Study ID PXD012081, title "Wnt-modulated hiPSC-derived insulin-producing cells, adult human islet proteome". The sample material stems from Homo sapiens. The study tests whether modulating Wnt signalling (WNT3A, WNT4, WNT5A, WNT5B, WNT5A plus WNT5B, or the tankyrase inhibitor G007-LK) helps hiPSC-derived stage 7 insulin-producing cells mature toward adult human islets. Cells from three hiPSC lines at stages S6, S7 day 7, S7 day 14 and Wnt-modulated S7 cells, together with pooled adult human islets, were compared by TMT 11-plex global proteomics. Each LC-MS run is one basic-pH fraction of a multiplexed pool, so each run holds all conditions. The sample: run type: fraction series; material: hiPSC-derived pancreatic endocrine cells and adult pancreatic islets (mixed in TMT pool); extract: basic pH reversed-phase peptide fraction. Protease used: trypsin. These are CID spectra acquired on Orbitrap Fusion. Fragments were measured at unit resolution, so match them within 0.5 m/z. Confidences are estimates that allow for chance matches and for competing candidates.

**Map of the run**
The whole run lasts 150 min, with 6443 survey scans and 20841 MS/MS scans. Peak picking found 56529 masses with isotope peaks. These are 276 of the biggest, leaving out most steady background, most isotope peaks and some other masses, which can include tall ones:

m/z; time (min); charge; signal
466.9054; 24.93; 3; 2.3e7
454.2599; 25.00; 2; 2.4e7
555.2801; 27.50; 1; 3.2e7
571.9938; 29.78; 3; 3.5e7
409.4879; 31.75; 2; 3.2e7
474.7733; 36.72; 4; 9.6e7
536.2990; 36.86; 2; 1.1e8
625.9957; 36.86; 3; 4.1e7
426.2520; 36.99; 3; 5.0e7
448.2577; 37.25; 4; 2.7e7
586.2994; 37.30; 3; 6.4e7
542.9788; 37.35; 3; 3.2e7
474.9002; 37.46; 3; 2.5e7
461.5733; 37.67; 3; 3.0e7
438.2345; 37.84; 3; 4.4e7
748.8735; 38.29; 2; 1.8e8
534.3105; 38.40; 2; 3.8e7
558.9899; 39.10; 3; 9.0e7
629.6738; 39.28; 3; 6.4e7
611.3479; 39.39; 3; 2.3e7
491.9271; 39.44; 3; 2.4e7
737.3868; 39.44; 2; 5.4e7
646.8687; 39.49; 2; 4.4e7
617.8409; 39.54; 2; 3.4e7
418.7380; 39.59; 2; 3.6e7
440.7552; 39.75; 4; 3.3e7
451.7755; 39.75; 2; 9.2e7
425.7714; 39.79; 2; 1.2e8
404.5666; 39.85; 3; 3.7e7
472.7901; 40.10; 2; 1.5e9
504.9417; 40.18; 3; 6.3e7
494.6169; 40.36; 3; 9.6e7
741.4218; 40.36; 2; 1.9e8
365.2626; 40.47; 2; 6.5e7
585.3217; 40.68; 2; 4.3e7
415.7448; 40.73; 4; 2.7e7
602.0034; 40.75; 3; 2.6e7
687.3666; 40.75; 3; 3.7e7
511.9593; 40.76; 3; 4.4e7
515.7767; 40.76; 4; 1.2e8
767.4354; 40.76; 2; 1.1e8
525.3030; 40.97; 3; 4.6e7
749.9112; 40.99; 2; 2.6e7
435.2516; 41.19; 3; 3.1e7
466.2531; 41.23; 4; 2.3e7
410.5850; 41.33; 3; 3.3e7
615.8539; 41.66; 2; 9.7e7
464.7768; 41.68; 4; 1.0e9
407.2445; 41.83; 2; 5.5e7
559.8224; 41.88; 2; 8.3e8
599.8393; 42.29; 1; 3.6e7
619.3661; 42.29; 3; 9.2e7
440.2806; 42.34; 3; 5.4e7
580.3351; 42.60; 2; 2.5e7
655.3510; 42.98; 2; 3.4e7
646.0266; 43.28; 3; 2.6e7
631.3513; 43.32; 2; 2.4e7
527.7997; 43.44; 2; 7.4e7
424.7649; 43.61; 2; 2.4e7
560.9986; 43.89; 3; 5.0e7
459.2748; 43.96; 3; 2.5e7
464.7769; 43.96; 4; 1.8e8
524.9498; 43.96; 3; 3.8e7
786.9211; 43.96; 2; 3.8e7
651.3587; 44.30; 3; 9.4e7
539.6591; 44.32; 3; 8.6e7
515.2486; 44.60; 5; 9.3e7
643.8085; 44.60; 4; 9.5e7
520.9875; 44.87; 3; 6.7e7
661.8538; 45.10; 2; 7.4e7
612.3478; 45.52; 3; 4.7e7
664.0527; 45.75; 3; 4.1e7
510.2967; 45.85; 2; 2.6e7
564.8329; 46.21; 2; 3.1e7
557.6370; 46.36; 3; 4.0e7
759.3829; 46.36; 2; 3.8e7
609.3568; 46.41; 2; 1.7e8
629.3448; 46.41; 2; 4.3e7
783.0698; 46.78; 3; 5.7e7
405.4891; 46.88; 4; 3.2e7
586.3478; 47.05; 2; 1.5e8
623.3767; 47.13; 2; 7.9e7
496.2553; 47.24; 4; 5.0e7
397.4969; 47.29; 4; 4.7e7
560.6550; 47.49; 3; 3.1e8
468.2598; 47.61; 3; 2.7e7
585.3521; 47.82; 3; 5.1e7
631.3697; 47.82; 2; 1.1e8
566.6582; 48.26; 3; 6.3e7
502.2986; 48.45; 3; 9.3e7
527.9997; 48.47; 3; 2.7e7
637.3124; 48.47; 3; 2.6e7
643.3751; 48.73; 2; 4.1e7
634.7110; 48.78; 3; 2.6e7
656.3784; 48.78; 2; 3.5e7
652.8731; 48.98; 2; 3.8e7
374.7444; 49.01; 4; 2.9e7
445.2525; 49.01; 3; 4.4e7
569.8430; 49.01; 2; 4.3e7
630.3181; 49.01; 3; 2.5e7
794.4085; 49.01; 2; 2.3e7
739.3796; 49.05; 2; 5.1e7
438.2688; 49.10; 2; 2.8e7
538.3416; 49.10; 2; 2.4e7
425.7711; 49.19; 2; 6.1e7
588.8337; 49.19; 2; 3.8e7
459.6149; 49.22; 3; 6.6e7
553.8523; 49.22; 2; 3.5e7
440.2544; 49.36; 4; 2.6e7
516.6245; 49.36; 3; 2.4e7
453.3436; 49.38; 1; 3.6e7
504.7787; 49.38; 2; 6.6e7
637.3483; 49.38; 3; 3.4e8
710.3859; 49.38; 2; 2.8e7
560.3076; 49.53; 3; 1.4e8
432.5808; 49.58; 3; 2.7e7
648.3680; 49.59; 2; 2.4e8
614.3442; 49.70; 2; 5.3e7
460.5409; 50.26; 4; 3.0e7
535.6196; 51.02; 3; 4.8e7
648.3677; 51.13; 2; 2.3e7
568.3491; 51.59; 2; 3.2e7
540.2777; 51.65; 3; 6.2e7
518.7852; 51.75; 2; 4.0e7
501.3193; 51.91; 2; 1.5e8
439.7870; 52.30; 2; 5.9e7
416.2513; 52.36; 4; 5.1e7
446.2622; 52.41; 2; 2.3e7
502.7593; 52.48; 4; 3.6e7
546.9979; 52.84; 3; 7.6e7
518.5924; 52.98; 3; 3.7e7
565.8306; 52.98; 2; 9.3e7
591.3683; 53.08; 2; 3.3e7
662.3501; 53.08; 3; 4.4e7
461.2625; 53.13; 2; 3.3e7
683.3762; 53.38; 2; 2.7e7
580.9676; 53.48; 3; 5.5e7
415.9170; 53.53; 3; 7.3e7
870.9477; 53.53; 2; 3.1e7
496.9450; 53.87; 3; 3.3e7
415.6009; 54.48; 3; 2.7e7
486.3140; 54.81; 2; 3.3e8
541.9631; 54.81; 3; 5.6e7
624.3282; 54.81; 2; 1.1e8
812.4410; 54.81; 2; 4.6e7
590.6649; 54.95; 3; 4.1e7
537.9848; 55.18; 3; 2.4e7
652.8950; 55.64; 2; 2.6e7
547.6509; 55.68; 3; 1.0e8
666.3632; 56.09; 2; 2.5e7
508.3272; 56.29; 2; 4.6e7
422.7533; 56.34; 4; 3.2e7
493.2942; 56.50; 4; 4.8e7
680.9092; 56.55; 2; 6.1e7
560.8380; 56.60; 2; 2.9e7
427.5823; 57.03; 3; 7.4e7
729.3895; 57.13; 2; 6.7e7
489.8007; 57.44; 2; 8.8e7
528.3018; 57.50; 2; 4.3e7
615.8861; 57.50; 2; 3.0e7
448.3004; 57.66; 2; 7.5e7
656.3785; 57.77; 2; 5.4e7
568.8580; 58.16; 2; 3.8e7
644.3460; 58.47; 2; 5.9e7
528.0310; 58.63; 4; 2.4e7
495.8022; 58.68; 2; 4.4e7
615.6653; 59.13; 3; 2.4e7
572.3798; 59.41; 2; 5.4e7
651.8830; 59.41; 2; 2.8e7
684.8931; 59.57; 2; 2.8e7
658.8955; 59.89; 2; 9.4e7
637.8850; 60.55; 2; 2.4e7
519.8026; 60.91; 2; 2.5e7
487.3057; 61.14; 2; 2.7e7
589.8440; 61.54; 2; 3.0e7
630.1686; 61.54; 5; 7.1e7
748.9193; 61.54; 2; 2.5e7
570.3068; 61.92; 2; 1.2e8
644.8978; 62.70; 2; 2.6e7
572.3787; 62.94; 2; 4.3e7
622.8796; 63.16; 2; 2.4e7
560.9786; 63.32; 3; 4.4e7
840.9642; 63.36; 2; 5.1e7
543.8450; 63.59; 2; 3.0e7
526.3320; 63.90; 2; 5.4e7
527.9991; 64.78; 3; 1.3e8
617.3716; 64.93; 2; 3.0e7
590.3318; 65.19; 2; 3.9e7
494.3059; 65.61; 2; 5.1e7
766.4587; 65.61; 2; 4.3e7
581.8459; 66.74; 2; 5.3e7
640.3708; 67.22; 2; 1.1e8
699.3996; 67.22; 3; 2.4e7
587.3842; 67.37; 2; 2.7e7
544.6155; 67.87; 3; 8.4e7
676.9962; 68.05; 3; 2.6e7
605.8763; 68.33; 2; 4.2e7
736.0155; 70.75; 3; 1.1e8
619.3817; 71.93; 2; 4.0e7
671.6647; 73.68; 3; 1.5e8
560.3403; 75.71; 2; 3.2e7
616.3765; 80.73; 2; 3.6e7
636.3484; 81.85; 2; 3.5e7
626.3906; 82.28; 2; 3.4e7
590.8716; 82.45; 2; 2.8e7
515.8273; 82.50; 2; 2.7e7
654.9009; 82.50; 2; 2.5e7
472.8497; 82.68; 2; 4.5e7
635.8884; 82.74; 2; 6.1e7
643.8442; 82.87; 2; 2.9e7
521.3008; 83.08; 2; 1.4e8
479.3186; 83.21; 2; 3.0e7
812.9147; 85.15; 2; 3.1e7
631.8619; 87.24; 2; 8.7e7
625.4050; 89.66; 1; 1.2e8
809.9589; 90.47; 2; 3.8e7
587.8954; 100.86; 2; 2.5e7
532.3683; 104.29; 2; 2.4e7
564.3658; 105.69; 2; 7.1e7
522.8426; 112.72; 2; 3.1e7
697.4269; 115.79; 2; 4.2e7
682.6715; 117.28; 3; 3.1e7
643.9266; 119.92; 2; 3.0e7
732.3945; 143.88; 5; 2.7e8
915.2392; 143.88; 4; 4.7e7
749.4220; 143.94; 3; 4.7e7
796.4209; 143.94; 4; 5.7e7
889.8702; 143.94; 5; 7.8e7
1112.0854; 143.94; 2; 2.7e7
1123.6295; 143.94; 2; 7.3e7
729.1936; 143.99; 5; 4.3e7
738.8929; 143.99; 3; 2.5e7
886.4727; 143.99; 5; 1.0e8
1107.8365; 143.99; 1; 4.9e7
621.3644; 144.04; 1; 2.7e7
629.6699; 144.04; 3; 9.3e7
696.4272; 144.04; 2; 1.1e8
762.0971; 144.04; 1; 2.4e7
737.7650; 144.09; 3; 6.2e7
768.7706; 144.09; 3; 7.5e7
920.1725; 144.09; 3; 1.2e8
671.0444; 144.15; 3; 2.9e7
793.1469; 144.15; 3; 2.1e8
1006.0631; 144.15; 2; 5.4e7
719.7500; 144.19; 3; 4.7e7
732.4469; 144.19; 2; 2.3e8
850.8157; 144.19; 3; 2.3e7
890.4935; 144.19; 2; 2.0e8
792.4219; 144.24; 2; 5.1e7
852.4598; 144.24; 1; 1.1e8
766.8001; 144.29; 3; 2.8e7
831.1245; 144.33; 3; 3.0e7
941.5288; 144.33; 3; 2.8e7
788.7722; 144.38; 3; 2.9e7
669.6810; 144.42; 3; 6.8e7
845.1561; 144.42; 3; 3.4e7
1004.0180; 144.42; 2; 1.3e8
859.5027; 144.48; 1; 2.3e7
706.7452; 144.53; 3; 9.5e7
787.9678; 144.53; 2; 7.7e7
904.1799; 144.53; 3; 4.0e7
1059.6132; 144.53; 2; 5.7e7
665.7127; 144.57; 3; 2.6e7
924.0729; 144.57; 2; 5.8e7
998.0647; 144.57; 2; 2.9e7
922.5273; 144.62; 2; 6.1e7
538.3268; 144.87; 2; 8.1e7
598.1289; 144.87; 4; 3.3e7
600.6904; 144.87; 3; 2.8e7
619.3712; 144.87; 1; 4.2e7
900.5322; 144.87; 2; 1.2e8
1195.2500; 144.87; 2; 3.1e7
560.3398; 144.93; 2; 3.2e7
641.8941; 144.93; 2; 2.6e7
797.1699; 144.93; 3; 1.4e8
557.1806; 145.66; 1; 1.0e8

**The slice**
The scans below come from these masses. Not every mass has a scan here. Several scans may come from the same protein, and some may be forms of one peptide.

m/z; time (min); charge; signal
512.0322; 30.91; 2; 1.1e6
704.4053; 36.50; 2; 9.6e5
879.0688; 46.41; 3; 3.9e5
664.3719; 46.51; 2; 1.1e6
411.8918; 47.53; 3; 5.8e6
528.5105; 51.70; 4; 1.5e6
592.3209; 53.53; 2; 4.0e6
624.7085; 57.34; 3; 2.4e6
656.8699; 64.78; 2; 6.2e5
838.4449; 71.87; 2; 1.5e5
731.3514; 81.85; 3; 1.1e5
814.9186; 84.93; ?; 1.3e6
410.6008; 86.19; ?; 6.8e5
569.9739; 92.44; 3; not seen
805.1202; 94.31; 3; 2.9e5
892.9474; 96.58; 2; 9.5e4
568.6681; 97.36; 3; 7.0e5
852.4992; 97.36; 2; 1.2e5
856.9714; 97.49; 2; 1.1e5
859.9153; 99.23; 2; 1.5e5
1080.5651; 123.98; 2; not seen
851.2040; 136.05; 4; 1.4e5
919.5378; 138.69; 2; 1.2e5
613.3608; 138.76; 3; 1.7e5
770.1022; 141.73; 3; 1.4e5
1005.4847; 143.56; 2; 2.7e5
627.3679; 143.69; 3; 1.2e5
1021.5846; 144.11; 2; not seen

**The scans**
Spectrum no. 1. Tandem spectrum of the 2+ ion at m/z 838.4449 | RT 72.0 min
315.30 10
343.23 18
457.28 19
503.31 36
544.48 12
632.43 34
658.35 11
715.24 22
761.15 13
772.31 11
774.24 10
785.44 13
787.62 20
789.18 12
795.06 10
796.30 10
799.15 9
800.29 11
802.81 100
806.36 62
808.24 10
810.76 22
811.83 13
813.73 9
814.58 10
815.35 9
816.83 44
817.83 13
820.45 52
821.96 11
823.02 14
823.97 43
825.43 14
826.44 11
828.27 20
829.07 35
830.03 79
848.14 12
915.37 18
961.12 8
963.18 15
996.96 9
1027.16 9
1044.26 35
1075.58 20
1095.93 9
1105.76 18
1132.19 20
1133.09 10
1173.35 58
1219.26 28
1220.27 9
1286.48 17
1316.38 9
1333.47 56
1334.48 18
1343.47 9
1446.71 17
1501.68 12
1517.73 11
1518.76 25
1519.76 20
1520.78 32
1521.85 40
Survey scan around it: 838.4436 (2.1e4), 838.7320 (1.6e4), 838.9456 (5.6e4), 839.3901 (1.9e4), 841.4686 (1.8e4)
Leading candidate: [TMT6plex]-LNSGGGLSEELGSAR
Chance of being right: 0.99
From: Histone-lysine N-methyltransferase EHMT2 (EHMT2, Q96KQ7)
Identified fragments: a1 = 315.30 | b1 = 343.23 | b2 = 457.28 | y5 = 503.31 | y6 = 632.43 | b5 = 658.35 | b6 = 715.24 | y7 = 761.15 | b7 = 828.27 | prec-H2O++ = 829.07 | y8 = 848.14 | b8 = 915.37 | y9 = 961.12 | b9 = 1044.26 | y11 = 1075.58 | y12 = 1132.19 | y12 M+1 = 1133.09 | b10 = 1173.35 | y13 = 1219.26 | y13 M+1 = 1220.27 | b11 = 1286.48 | y14-NH3 = 1316.38 | y14 = 1333.47 | y14 M+1 = 1334.48 | b12 = 1343.47 | b14 = 1501.68

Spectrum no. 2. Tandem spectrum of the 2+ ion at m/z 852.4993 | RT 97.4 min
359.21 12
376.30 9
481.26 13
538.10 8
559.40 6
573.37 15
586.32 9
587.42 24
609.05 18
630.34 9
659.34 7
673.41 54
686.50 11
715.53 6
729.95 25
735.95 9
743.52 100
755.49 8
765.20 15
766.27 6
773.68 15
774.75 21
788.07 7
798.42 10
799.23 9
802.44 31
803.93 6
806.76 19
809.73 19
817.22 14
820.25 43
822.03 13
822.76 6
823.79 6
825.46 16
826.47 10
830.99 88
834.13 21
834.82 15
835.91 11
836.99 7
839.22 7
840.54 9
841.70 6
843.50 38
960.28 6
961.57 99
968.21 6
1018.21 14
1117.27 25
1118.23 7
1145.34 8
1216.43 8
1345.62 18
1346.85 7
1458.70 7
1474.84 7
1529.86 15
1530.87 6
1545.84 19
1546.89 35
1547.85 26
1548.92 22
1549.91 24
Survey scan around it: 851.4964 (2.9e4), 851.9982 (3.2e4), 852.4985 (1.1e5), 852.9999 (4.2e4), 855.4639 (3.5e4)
Leading candidate: [TMT6plex]-K[TMT6plex]VC[Carbamidomethyl]DIAAELAR
Chance of being right: 0.99
From: Importin-5 (IPO5, O00410)
Identified fragments: y3 = 359.21 | b6++ = 573.37 | b1 = 587.42 | b7++ = 609.05 | y6 = 630.34 | b8++ = 673.41 | b2 = 686.50 | b9++ = 729.95 | y7 = 743.52 | y8-H2O = 840.54 | y8-H2O M+1 = 841.70 | prec-H2O++ = 843.50 | b4 = 961.57 | b8 = 1345.62 | b9 = 1458.70 | b10 = 1529.86 | b10 M+1 = 1530.87

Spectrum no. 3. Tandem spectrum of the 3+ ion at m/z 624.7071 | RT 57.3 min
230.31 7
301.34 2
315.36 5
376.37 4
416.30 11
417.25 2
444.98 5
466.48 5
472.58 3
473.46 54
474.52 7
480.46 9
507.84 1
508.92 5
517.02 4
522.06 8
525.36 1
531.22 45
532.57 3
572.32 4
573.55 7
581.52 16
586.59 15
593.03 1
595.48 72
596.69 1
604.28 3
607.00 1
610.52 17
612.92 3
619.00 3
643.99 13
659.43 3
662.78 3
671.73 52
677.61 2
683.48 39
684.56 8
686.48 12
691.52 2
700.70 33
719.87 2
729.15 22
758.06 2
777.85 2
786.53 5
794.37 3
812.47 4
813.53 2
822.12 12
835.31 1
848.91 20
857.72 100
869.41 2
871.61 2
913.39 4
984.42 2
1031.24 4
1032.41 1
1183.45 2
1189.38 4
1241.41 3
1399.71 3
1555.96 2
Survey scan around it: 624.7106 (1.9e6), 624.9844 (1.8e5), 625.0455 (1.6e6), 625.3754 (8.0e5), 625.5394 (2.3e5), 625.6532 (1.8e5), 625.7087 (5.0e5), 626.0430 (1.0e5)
Leading candidate: [TMT6plex]-ADDK[TMT6plex]ATEPLPK[TMT6plex]
Chance of being right: 0.99
From: Glycine amidinotransferase, mitochondrial (GATM, P50440)
Identified fragments: y1 = 376.37 | b2 = 416.30 | b2 M+1 = 417.25 | b4++ = 444.98 | y2 = 473.46 | y2 M+1 = 474.52 | b5++ = 480.46 | b6-H2O++ = 522.06 | b3 or b6++ = 531.22 | y3 or b7-H2O++ = 586.59 | b7++ = 595.48 | prec-H2O+++ = 619.00 | b8++ = 643.99 | y8++ = 671.73 | y4 = 683.48 | y4 M+1 = 684.56 | b9++ = 700.70 | y9++ = 729.15 | y10++ = 786.53 | y5 = 812.47 | y5 M+1 = 813.53 | b9 = 1399.71

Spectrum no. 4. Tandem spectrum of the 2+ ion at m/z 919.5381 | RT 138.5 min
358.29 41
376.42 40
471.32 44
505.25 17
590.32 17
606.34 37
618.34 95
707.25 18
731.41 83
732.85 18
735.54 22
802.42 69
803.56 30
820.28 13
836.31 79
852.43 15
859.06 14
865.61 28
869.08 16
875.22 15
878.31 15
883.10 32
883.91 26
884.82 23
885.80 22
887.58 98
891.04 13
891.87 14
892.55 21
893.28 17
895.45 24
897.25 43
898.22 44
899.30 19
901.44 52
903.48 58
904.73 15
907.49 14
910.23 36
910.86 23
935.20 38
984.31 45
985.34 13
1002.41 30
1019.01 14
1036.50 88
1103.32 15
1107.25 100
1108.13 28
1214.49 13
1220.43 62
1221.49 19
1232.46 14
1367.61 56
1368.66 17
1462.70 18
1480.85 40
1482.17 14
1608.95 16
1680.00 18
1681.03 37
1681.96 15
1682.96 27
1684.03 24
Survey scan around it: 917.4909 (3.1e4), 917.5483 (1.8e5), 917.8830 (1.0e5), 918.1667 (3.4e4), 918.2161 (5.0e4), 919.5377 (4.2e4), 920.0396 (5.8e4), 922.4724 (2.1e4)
Leading candidate: [TMT6plex]-QLFIATVTETEK[TMT6plex]
Chance of being right: 0.99
From: Zinc-regulated GTPase metalloprotein activator 1E (ZNG1E, Q5RIA9) (or a close relative)
Identified fragments: b1 or y1-H2O = 358.29 | y1 = 376.42 | b2 = 471.32 | y2 = 505.25 | a3 = 590.32 | y3 = 606.34 | b3 = 618.34 | b4 = 731.41 | y4 = 735.54 | b5 = 802.42 | b5 M+1 = 803.56 | y5 = 836.31 | b6 = 903.48 | prec-H2O++ = 910.23 | y6 = 935.20 | b7 = 1002.41 | y7 = 1036.50 | y8 = 1107.25 | y8 M+1 = 1108.13 | b9-H2O = 1214.49 | y9 = 1220.43 | y9 M+1 = 1221.49 | b9 = 1232.46 | y10 = 1367.61 | y10 M+1 = 1368.66 | b11 = 1462.70 | y11 = 1480.85

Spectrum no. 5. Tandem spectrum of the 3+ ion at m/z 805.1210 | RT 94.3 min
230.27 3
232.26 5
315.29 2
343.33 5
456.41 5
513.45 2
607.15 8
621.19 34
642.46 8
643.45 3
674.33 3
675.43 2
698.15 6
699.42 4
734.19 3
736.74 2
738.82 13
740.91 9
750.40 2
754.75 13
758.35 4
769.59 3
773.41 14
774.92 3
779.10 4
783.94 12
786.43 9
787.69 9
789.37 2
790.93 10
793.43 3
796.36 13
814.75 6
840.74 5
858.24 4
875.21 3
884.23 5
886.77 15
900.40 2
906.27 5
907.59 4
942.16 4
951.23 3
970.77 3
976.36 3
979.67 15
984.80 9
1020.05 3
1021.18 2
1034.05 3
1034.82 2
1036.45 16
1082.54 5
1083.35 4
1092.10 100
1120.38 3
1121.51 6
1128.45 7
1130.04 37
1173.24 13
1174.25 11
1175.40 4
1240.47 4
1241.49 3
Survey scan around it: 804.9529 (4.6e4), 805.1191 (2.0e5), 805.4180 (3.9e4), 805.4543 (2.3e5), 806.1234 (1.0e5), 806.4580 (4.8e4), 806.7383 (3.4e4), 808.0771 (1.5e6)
Leading candidate: [TMT6plex]-LLGEGSPK[TMT6plex]PGITASSNVN[Deamidated]GR
Chance of being right: 0.98
From: E3 ubiquitin-protein ligase CBL-B (CBLB, Q13191)
Identified fragments: y2 = 232.26 | a1 = 315.29 | b1 = 343.33 | b2 = 456.41 | b3 = 513.45 | b8++ = 621.19 | b4 = 642.46 | b4 M+1 = 643.45 | b10++ = 698.15 | b5 = 699.42 | b11++ = 754.75 | b6 = 786.43 | b12-H2O++ or b12-NH3++ = 796.36 | y14++ = 814.75 | b13++ = 840.74 | y15++ = 858.24 | b14++ = 884.23 | y16++ = 886.77 | y17++ = 951.23 | y18++ = 979.67 | b16++ = 984.80 | y19++ = 1036.45 | b18++ = 1092.10 | b19++ = 1120.38

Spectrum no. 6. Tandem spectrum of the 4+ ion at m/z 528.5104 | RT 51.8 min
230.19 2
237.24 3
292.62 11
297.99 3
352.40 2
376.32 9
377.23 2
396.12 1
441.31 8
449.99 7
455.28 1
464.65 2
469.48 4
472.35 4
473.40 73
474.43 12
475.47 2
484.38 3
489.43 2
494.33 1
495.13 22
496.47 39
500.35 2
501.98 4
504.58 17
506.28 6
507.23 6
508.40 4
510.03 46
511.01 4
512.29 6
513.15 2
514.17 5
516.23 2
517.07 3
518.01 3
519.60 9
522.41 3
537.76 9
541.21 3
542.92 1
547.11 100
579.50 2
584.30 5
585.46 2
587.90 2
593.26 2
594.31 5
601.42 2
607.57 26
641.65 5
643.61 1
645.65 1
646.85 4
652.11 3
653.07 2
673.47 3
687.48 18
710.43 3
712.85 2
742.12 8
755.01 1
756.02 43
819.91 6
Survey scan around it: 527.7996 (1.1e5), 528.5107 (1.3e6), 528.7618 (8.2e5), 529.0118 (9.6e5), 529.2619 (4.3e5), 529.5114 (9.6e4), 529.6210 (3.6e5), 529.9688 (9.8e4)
Leading candidate: [TMT6plex]-C[Carbamidomethyl]DRFEFEC[Carbamidomethyl]HQPK[TMT6plex]
Chance of being right: 0.99
From: Sortilin-related receptor (SORL1, Q92673)
Identified fragments: y1 = 376.32 | y1 M+1 = 377.23 | y2 = 473.40 | y2 M+1 = 474.43 | b9+++ = 504.58 | b10+++ = 547.11 | y7++ = 587.90 | b7++ = 607.57 | b8++ = 687.48 | b9++ = 756.02 | b10++ = 819.91

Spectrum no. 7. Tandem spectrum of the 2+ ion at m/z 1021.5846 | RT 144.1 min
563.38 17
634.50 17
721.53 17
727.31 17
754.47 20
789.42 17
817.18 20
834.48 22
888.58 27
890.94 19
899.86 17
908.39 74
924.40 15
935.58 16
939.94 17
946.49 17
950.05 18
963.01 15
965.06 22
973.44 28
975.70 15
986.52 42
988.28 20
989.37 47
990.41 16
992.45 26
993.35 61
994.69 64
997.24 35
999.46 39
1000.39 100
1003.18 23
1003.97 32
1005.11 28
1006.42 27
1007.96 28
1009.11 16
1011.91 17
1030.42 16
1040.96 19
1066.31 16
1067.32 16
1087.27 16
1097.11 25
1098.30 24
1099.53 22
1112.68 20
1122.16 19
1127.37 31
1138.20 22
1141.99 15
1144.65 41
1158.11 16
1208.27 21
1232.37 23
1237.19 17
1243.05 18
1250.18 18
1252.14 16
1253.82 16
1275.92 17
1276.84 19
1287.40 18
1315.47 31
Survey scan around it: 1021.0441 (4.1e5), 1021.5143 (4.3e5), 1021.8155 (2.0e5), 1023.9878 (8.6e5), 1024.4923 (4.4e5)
Leading candidate: no peptide assigned

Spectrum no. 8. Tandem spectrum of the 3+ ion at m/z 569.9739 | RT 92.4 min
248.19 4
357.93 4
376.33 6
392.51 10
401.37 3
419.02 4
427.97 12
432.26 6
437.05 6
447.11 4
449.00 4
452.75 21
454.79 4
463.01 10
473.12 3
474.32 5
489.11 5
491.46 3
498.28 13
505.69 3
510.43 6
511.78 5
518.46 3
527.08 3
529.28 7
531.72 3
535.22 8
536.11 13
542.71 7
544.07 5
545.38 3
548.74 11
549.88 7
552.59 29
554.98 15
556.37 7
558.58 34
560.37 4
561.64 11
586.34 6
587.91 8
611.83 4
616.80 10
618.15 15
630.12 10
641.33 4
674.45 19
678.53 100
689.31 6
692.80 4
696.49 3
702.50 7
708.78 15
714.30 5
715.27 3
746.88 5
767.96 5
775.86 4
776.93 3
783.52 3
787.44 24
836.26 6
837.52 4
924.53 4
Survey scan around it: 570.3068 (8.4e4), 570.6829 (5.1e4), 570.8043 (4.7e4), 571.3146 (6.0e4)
Leading candidate: [TMT6plex]-WGIQSAM[Oxidation]NTSIVR
Chance of being right: 0.99
From: DnaJ homolog subfamily C member 11 (DNAJC11, Q9NVH1)
Identified fragments: b6-H2O++ = 427.97 | y4 = 474.32 | b8-H2O++ or a3 = 558.58 | y10++ = 561.64 | b3 = 586.34 | b9++ or y11++ = 618.15 | y6 = 689.31 | b11-H2O++ = 708.78 | b4 = 714.30

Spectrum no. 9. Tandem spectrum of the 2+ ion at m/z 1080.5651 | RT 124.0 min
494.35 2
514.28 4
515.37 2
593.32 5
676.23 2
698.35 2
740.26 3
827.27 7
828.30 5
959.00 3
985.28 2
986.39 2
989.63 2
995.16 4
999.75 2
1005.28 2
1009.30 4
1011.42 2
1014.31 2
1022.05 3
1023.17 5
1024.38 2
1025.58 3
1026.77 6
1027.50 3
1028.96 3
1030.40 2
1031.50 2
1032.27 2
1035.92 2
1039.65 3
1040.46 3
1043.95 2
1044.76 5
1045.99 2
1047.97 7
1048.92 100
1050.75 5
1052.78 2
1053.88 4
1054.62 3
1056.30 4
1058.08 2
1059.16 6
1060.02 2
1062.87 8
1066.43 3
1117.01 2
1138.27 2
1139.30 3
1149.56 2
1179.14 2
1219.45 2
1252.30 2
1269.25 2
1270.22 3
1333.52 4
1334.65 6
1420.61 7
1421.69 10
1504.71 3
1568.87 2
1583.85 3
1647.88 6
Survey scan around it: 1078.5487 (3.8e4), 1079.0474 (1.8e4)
Leading candidate: [TMT6plex]-TYVM[Oxidation]PNAPVDEAIPLER
Chance of being right: 0.90
From: Endonuclease G, mitochondrial (ENDOG, Q14249)
Identified fragments: b2 = 494.35 | y4 = 514.28 | y4 M+1 = 515.37 | b3 = 593.32 | y6 = 698.35 | b4 = 740.26 | y7 = 827.27 | b7-NH3 = 1005.28 | b10 = 1333.52 | y13 = 1420.61

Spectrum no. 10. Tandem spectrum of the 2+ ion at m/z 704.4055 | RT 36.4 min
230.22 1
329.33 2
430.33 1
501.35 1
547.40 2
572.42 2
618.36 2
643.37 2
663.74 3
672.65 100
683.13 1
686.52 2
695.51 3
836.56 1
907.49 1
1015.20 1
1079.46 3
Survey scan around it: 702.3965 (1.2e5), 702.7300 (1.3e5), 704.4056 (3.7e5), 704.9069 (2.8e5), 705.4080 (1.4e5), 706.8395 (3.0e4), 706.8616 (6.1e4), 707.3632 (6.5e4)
Leading candidate: [TMT6plex]-VTAAAM[Oxidation]AGNK[TMT6plex]
Chance of being right: 0.90
From: Nucleoprotein TPR (TPR, P12270)
Identified fragments: b2 = 430.33 | b3 = 501.35 | y3 = 547.40 | b4 = 572.42 | y4 = 618.36 | prec-H2O++ = 695.51 | y9 = 1079.46

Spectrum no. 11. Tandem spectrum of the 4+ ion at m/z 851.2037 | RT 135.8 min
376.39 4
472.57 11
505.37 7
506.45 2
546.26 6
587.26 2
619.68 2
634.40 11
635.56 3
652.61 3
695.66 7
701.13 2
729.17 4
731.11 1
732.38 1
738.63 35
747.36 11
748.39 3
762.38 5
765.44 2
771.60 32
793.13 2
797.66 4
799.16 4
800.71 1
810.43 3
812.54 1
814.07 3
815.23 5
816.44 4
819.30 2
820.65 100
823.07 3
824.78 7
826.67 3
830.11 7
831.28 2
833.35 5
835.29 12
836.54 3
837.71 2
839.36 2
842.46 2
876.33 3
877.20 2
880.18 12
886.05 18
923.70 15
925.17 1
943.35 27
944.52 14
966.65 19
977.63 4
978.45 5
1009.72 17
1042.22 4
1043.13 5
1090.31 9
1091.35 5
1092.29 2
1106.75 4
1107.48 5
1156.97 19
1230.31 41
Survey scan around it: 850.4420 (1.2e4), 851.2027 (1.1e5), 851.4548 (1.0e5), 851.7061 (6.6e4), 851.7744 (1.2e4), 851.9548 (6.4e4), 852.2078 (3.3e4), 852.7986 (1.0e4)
Leading candidate: [TMT6plex]-EK[TMT6plex]VWAHYEEQPVEEVM[Oxidation]PVLEEK[TMT6plex]
Chance of being right: 0.99
From: Staphylococcal nuclease domain-containing protein 1 (SND1, Q7KZF4)
Identified fragments: y6++ = 472.57 | y2 = 505.37 | y2 M+1 = 506.45 | y3 = 634.40 | y3 M+1 = 635.56 | b14+++ = 738.63 | y4 = 747.36 | y4 M+1 = 748.39 | b15+++ = 771.60 | b16+++ = 820.65 | b18+++ or y13++ = 886.05 | b19+++ = 923.70 | y6 = 943.35 | y6 M+1 = 944.52 | b20+++ = 966.65 | y7 = 1090.31 | y7 M+1 = 1091.35 | b16++ = 1230.31

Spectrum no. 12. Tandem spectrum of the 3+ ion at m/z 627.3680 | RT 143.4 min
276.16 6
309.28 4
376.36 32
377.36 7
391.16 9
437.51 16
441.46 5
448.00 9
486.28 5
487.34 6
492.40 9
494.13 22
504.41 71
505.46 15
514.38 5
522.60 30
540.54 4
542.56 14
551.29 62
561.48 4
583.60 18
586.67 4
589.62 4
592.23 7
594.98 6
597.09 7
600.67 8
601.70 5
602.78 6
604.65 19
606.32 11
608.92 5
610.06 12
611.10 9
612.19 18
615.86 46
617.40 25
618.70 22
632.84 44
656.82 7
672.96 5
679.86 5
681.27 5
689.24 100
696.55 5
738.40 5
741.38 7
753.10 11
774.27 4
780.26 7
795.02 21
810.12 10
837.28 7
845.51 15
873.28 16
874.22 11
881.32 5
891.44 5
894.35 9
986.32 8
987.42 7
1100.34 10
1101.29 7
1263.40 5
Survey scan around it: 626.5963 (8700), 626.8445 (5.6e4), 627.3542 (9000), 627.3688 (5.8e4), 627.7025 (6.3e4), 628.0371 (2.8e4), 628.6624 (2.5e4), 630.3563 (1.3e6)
Leading candidate: [TMT6plex]-VSSVDGVLGGYIQK[TMT6plex]
Chance of being right: 0.99
From: Retinoblastoma-associated protein (RB1, P06400)
Identified fragments: y3++ = 309.28 | y1 = 376.36 | y1 M+1 = 377.36 | b7++ = 437.51 | y6++ = 448.00 | y2-NH3 = 487.34 | b8++ = 494.13 | y2 or y7++ = 504.41 | b9++ = 522.60 | b10++ = 551.29 | y3 = 617.40 | b11++ = 632.84 | y11++ or b12++ = 689.24 | b13++ = 753.10 | b6 = 774.27 | b7 = 873.28 | b7 M+1 = 874.22 | y6 = 894.35

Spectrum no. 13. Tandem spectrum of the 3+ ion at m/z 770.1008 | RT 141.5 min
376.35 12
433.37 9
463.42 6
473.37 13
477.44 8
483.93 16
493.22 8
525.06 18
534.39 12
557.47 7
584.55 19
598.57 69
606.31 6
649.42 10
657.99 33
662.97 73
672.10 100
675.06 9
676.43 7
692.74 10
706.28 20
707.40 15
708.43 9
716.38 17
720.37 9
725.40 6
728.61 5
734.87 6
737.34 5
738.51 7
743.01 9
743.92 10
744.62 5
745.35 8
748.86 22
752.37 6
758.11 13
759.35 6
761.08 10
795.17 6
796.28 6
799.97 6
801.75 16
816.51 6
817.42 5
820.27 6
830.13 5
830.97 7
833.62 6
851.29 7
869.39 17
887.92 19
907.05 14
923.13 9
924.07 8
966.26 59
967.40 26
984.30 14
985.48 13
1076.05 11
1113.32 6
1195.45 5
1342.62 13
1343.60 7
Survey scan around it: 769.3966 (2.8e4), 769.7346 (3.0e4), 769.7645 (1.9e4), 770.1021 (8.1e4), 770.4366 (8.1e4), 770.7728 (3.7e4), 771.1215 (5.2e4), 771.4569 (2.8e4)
Leading candidate: [TMT6plex]-K[TMT6plex]IYANFFPYGDASK[TMT6plex]
Chance of being right: 0.99
From: Neuron-specific calcium-binding protein hippocalcin (HPCA, P84074) (or a close relative)
Identified fragments: y1 = 376.35 | y2 = 463.42 | y7++ = 483.93 | b5++ = 525.06 | y3 = 534.39 | y8++ = 557.47 | b6++ = 598.57 | y4 = 649.42 | b7-H2O++ = 662.97 | b7++ = 672.10 | y5 = 706.28 | b8++ = 720.37 | b9++ = 801.75 | y6-H2O = 851.29 | y6 = 869.39 | b11++ = 887.92 | y7 = 966.26 | y7 M+1 = 967.40 | y8 = 1113.32 | b7 = 1342.62 | b7 M+1 = 1343.60

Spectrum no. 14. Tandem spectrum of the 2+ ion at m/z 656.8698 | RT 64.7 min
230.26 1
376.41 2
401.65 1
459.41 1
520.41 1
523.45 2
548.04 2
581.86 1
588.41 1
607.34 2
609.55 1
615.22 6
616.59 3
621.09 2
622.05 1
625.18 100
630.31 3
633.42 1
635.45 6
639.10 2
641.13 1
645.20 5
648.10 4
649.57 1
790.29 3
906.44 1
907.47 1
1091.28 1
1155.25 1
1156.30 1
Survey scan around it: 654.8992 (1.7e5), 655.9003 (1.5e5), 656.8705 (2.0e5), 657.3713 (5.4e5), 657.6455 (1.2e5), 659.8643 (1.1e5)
Leading candidate: [TMT6plex]-GNFLEM[Oxidation]K[TMT6plex]
Chance of being right: 0.90
From: Chromodomain-helicase-DNA-binding protein 3 (CHD3, Q12873)
Identified fragments: y3-NH3 = 635.45 | prec-H2O++ = 648.10 | b5 = 790.29

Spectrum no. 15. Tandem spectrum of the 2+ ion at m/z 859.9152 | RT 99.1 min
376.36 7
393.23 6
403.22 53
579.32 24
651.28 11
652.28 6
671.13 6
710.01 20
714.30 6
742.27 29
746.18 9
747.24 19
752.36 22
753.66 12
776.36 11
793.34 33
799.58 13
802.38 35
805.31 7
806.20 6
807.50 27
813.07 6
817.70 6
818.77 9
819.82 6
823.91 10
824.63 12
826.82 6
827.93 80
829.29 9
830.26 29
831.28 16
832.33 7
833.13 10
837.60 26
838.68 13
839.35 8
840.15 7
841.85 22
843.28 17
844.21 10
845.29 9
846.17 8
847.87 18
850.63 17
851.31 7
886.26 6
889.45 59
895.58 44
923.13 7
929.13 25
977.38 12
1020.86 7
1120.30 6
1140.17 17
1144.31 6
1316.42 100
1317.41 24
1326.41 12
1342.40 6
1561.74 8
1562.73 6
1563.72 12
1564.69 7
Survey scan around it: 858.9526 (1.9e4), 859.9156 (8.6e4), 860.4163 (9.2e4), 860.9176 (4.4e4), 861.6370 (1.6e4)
Leading candidate: [TMT6plex]-YGEYFPGTGDLRD
Chance of being right: 0.99
From: Histone deacetylase 1 (HDAC1, Q13547) (or a close relative)
Identified fragments: b1 = 393.23 | y3 = 403.22 | b3 = 579.32 | a4 = 714.30 | b4 = 742.27 | b12++ = 793.34 | y8 = 830.26 | y8 M+1 = 831.28 | prec-H2O++ = 850.63 | b5 = 889.45 | y9 = 977.38 | b8 = 1144.31 | b10 = 1316.42 | b10 M+1 = 1317.41 | y12 = 1326.41

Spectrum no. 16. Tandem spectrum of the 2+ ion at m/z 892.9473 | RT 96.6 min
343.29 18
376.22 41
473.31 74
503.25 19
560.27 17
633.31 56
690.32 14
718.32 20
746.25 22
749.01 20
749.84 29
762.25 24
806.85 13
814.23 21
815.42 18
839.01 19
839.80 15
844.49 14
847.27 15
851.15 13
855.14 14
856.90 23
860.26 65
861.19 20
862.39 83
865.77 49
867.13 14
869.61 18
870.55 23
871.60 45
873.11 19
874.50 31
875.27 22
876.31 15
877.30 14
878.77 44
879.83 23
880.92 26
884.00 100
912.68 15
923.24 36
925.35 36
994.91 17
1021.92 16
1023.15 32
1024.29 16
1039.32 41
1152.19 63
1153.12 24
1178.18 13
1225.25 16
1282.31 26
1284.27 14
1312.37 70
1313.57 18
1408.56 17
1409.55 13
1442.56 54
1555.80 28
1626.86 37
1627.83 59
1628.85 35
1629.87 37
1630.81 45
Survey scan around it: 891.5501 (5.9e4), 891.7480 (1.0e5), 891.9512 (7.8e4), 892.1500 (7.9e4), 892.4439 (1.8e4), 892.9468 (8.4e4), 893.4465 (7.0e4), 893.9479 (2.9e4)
Leading candidate: [TMT6plex]-IC[Carbamidomethyl]GWNYEC[Carbamidomethyl]PK[TMT6plex]
Chance of being right: 0.99
From: 3-hydroxy-3-methylglutaryl-coenzyme A reductase (HMGCR, P04035)
Identified fragments: b1 = 343.29 | y1 = 376.22 | y2 = 473.31 | b2 = 503.25 | b3 = 560.27 | y3 = 633.31 | a4 = 718.32 | b4 = 746.25 | y4 = 762.25 | b5 = 860.26 | b5 M+1 = 861.19 | prec-H2O++ = 884.00 | y5 = 925.35 | b6 = 1023.15 | b6 M+1 = 1024.29 | y6 = 1039.32 | b7 = 1152.19 | b7 M+1 = 1153.12 | y7 = 1225.25 | y8 = 1282.31 | b8 = 1312.37 | b8 M+1 = 1313.57 | y9 = 1442.56

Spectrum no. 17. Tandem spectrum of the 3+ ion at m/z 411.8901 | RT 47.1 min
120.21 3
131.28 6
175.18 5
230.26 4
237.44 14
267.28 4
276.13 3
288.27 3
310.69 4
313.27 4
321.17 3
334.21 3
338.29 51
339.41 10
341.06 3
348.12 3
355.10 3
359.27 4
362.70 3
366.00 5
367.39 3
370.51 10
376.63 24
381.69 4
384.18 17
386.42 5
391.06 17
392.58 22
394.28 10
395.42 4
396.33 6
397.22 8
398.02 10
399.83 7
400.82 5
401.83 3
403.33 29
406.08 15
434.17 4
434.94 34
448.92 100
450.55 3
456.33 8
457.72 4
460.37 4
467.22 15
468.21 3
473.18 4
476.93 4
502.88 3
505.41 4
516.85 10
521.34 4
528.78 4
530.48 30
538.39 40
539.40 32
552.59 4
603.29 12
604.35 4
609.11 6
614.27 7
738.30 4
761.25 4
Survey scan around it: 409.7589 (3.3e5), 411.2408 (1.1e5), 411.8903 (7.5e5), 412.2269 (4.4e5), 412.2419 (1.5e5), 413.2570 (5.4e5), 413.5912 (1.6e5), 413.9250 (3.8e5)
Leading candidate: [TMT6plex]-SRFFEYR
Chance of being right: 0.95
From: Glycine amidinotransferase, mitochondrial (GATM, P50440)
Identified fragments: F immonium = 120.21 | y1 = 175.18 | b2++ = 237.44 | y2 = 338.29 | b4++ = 384.18 | prec-H2O+++ = 406.08 | b5++ = 448.92 | b2-NH3 = 456.33 | y3 = 467.22 | y3 M+1 = 468.21 | b2 = 473.18 | b6++ = 530.48 | b3-NH3 = 603.29 | b3-NH3 M+1 = 604.35 | y4 = 614.27 | y5 = 761.25

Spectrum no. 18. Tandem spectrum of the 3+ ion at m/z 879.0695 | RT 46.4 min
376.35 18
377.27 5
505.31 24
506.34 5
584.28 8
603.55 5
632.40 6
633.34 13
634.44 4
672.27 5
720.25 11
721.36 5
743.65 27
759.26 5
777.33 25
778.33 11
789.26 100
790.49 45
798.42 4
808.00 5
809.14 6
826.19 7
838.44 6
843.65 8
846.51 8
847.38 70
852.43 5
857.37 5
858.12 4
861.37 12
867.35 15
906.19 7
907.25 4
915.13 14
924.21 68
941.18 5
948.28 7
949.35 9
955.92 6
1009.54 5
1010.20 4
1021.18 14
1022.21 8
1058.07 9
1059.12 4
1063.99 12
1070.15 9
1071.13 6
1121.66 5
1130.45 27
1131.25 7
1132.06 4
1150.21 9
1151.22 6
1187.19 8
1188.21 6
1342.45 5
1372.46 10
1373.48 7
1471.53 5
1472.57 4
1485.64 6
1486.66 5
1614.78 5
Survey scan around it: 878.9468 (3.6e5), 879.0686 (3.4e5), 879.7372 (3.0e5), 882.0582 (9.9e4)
Leading candidate: [TMT6plex]-EDEGEPGDEGQLEDEGSQEK[TMT6plex]
Chance of being right: 0.99
From: Transcription elongation factor A protein-like 3 (TCEAL3, Q969E4)
Identified fragments: y1 = 376.35 | y1 M+1 = 377.27 | y2 = 505.31 | y2 M+1 = 506.34 | y3 = 633.34 | y3 M+1 = 634.44 | y4 = 720.25 | y4 M+1 = 721.36 | b12++ = 743.65 | y5-H2O = 759.26 | y5 = 777.33 | y5 M+1 = 778.33 | b5 or y12++ = 789.26 | b13++ = 808.00 | y13++ = 847.38 | y6 = 906.19 | y6 M+1 = 907.25 | y15++ = 924.21 | b16-H2O++ = 949.35 | y7 = 1021.18 | y7 M+1 = 1022.21 | y8 = 1150.21 | y8 M+1 = 1151.22 | b11 = 1372.46 | b11 M+1 = 1373.48 | b12 = 1485.64 | b12 M+1 = 1486.66 | b13 = 1614.78

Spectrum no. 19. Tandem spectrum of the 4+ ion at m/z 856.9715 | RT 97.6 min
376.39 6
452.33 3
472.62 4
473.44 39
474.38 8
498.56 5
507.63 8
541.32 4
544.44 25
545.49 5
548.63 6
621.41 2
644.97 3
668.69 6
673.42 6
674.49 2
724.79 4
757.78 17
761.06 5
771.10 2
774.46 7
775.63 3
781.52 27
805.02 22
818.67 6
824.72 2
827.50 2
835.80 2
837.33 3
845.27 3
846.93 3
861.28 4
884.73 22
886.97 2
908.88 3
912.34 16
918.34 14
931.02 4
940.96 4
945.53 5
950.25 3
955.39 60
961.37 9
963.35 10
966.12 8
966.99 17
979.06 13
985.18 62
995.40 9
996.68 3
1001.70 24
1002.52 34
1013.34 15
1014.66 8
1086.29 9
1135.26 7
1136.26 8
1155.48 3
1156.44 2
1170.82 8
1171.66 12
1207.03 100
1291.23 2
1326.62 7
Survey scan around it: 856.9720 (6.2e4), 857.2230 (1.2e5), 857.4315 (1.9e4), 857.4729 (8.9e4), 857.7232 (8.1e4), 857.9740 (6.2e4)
Leading candidate: [TMT6plex]-ALQRPSAAAPQAEN[Deamidated]GPAAAPAVAAPAATEAPK[TMT6plex]
Chance of being right: 0.95
From: Spliceosome associated factor 3, U4/U6 recycling protein (SART3, Q15020)
Identified fragments: y1 = 376.39 | y2 = 473.44 | y2 M+1 = 474.38 | y8++ = 507.63 | y3 = 544.44 | y3 M+1 = 545.49 | y4 = 673.42 | y4 M+1 = 674.49 | b13++ = 761.06 | y5 = 774.46 | y5 M+1 = 775.63 | y6-H2O = 827.50 | b17++ = 931.02 | b18++ = 966.99 | b19++ = 1002.52 | b21++ = 1086.29 | b24++ = 1207.03

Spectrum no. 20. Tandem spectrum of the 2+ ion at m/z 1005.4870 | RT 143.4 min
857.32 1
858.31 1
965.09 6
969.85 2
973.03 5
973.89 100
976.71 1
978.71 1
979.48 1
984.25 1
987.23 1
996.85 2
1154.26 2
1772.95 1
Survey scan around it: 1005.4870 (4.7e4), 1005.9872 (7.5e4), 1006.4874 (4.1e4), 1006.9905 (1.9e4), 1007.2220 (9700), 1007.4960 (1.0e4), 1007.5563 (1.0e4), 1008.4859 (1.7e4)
Leading candidate: [TMT6plex]-YANM[Oxidation]WLEYYNLER
Chance of being right: 0.60
Runners-up: something else 0.40
From: Spliceosome associated factor 3, U4/U6 recycling protein (SART3, Q15020), if the peptide is right
Identified fragments: nothing assigned

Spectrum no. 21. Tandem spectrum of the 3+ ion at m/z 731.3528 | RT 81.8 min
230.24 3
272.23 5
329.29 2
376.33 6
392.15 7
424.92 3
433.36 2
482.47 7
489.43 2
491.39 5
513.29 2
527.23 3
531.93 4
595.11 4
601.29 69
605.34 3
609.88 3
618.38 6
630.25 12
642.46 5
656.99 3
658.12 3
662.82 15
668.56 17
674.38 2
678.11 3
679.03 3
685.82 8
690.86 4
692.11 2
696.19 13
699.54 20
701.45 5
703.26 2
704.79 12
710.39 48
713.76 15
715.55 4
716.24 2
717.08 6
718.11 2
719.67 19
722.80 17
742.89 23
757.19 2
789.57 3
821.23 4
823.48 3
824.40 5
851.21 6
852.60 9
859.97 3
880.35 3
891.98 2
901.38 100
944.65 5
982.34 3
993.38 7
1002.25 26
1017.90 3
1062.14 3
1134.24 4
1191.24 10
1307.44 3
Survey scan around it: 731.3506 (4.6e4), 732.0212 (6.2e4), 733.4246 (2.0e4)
Leading candidate: [Acetyl]-M[Oxidation]DSPGYNC[Carbamidomethyl]FVDK[TMT6plex]DK[TMT6plex]
Chance of being right: 0.99
From: TBC1 domain family member 24 (TBC1D24, Q9ULP9)
Identified fragments: y1 = 376.33 | b3 = 392.15 | y2 = 491.39 | y11+++ = 601.29 | y12+++ = 630.25 | y13-H2O+++ or y13-NH3+++ = 662.82 | y13+++ = 668.56 | y7++ = 685.82 | y8++ = 742.89 | b7 = 823.48 | y10++ = 852.60 | y11++ = 901.38 | y12++ = 944.65 | y13++ = 1002.25

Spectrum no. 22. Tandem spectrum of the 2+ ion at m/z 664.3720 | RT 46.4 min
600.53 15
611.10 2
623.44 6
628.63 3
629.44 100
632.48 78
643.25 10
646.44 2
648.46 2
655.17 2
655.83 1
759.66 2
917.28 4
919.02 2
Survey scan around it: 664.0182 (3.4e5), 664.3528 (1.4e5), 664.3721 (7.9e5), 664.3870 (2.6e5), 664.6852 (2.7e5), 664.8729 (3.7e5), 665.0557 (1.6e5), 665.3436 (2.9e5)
Leading candidate: [TMT6plex]-VM[Oxidation]ESM[Oxidation]LK[TMT6plex]
Chance of being right: 0.60
Runners-up: something else 0.40
From: Retinoblastoma-associated protein (RB1, P06400), if the peptide is right
Identified fragments: nothing assigned

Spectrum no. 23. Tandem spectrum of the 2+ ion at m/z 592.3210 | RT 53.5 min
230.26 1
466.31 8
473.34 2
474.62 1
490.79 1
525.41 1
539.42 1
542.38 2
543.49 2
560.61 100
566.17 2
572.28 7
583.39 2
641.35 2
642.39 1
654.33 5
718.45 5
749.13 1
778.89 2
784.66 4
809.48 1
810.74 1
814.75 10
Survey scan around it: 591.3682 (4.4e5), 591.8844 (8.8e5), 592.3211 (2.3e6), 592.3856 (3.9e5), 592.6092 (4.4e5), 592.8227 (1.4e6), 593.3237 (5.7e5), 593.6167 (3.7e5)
Leading candidate: [TMT6plex]-M[Oxidation]LLDQYR
Chance of being right: 0.60
Runners-up: something else 0.40
From: Alpha-mannosidase 2 (MAN2A1, Q16706), if the peptide is right
Identified fragments: y3 = 466.31 | b2-NH3 = 473.34 | prec-H2O++ = 583.39 | b4 = 718.45

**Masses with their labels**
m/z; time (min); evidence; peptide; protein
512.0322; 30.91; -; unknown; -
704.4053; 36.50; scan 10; [TMT6plex]-VTAAAM[Oxidation]AGNK[TMT6plex]; TPR
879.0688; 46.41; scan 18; [TMT6plex]-EDEGEPGDEGQLEDEGSQEK[TMT6plex]; TCEAL3
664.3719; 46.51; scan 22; [TMT6plex]-VM[Oxidation]ESM[Oxidation]LK[TMT6plex] (uncertain); RB1, if the peptide is right
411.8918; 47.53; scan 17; [TMT6plex]-SRFFEYR; GATM
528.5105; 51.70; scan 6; [TMT6plex]-C[Carbamidomethyl]DRFEFEC[Carbamidomethyl]HQPK[TMT6plex]; SORL1
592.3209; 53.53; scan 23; [TMT6plex]-M[Oxidation]LLDQYR (uncertain); MAN2A1, if the peptide is right
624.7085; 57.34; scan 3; [TMT6plex]-ADDK[TMT6plex]ATEPLPK[TMT6plex]; GATM
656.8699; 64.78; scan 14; [TMT6plex]-GNFLEM[Oxidation]K[TMT6plex]; CHD3
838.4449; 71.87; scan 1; [TMT6plex]-LNSGGGLSEELGSAR; EHMT2
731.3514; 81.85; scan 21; [Acetyl]-M[Oxidation]DSPGYNC[Carbamidomethyl]FVDK[TMT6plex]DK[TMT6plex]; TBC1D24
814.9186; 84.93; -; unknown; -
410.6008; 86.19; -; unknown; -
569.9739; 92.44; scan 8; [TMT6plex]-WGIQSAM[Oxidation]NTSIVR; DNAJC11
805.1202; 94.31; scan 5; [TMT6plex]-LLGEGSPK[TMT6plex]PGITASSNVN[Deamidated]GR; CBLB
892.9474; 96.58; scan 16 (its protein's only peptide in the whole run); [TMT6plex]-IC[Carbamidomethyl]GWNYEC[Carbamidomethyl]PK[TMT6plex]; HMGCR (rests on one peptide)
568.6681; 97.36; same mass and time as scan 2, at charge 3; [TMT6plex]-K[TMT6plex]VC[Carbamidomethyl]DIAAELAR; IPO5
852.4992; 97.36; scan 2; [TMT6plex]-K[TMT6plex]VC[Carbamidomethyl]DIAAELAR; IPO5
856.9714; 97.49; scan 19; [TMT6plex]-ALQRPSAAAPQAEN[Deamidated]GPAAAPAVAAPAATEAPK[TMT6plex]; SART3
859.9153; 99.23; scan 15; [TMT6plex]-YGEYFPGTGDLRD; HDAC1 (or a close relative)
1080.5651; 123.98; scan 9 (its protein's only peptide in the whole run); [TMT6plex]-TYVM[Oxidation]PNAPVDEAIPLER; ENDOG (rests on one peptide)
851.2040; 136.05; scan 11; [TMT6plex]-EK[TMT6plex]VWAHYEEQPVEEVM[Oxidation]PVLEEK[TMT6plex]; SND1
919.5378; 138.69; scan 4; [TMT6plex]-QLFIATVTETEK[TMT6plex]; ZNG1E (or a close relative)
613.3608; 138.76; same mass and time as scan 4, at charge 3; [TMT6plex]-QLFIATVTETEK[TMT6plex]; ZNG1E (or a close relative)
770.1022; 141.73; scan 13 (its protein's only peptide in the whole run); [TMT6plex]-K[TMT6plex]IYANFFPYGDASK[TMT6plex]; HPCA (or a close relative) (rests on one peptide)
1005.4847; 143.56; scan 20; [TMT6plex]-YANM[Oxidation]WLEYYNLER (uncertain); SART3, if the peptide is right
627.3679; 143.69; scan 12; [TMT6plex]-VSSVDGVLGGYIQK[TMT6plex]; RB1
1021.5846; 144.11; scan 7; unknown; -

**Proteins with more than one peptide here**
- Scans 3 and 17: 2 peptides of Glycine amidinotransferase, mitochondrial (GATM, P50440). These scans cover residues 52-62 and 188-194 of its 423 residues.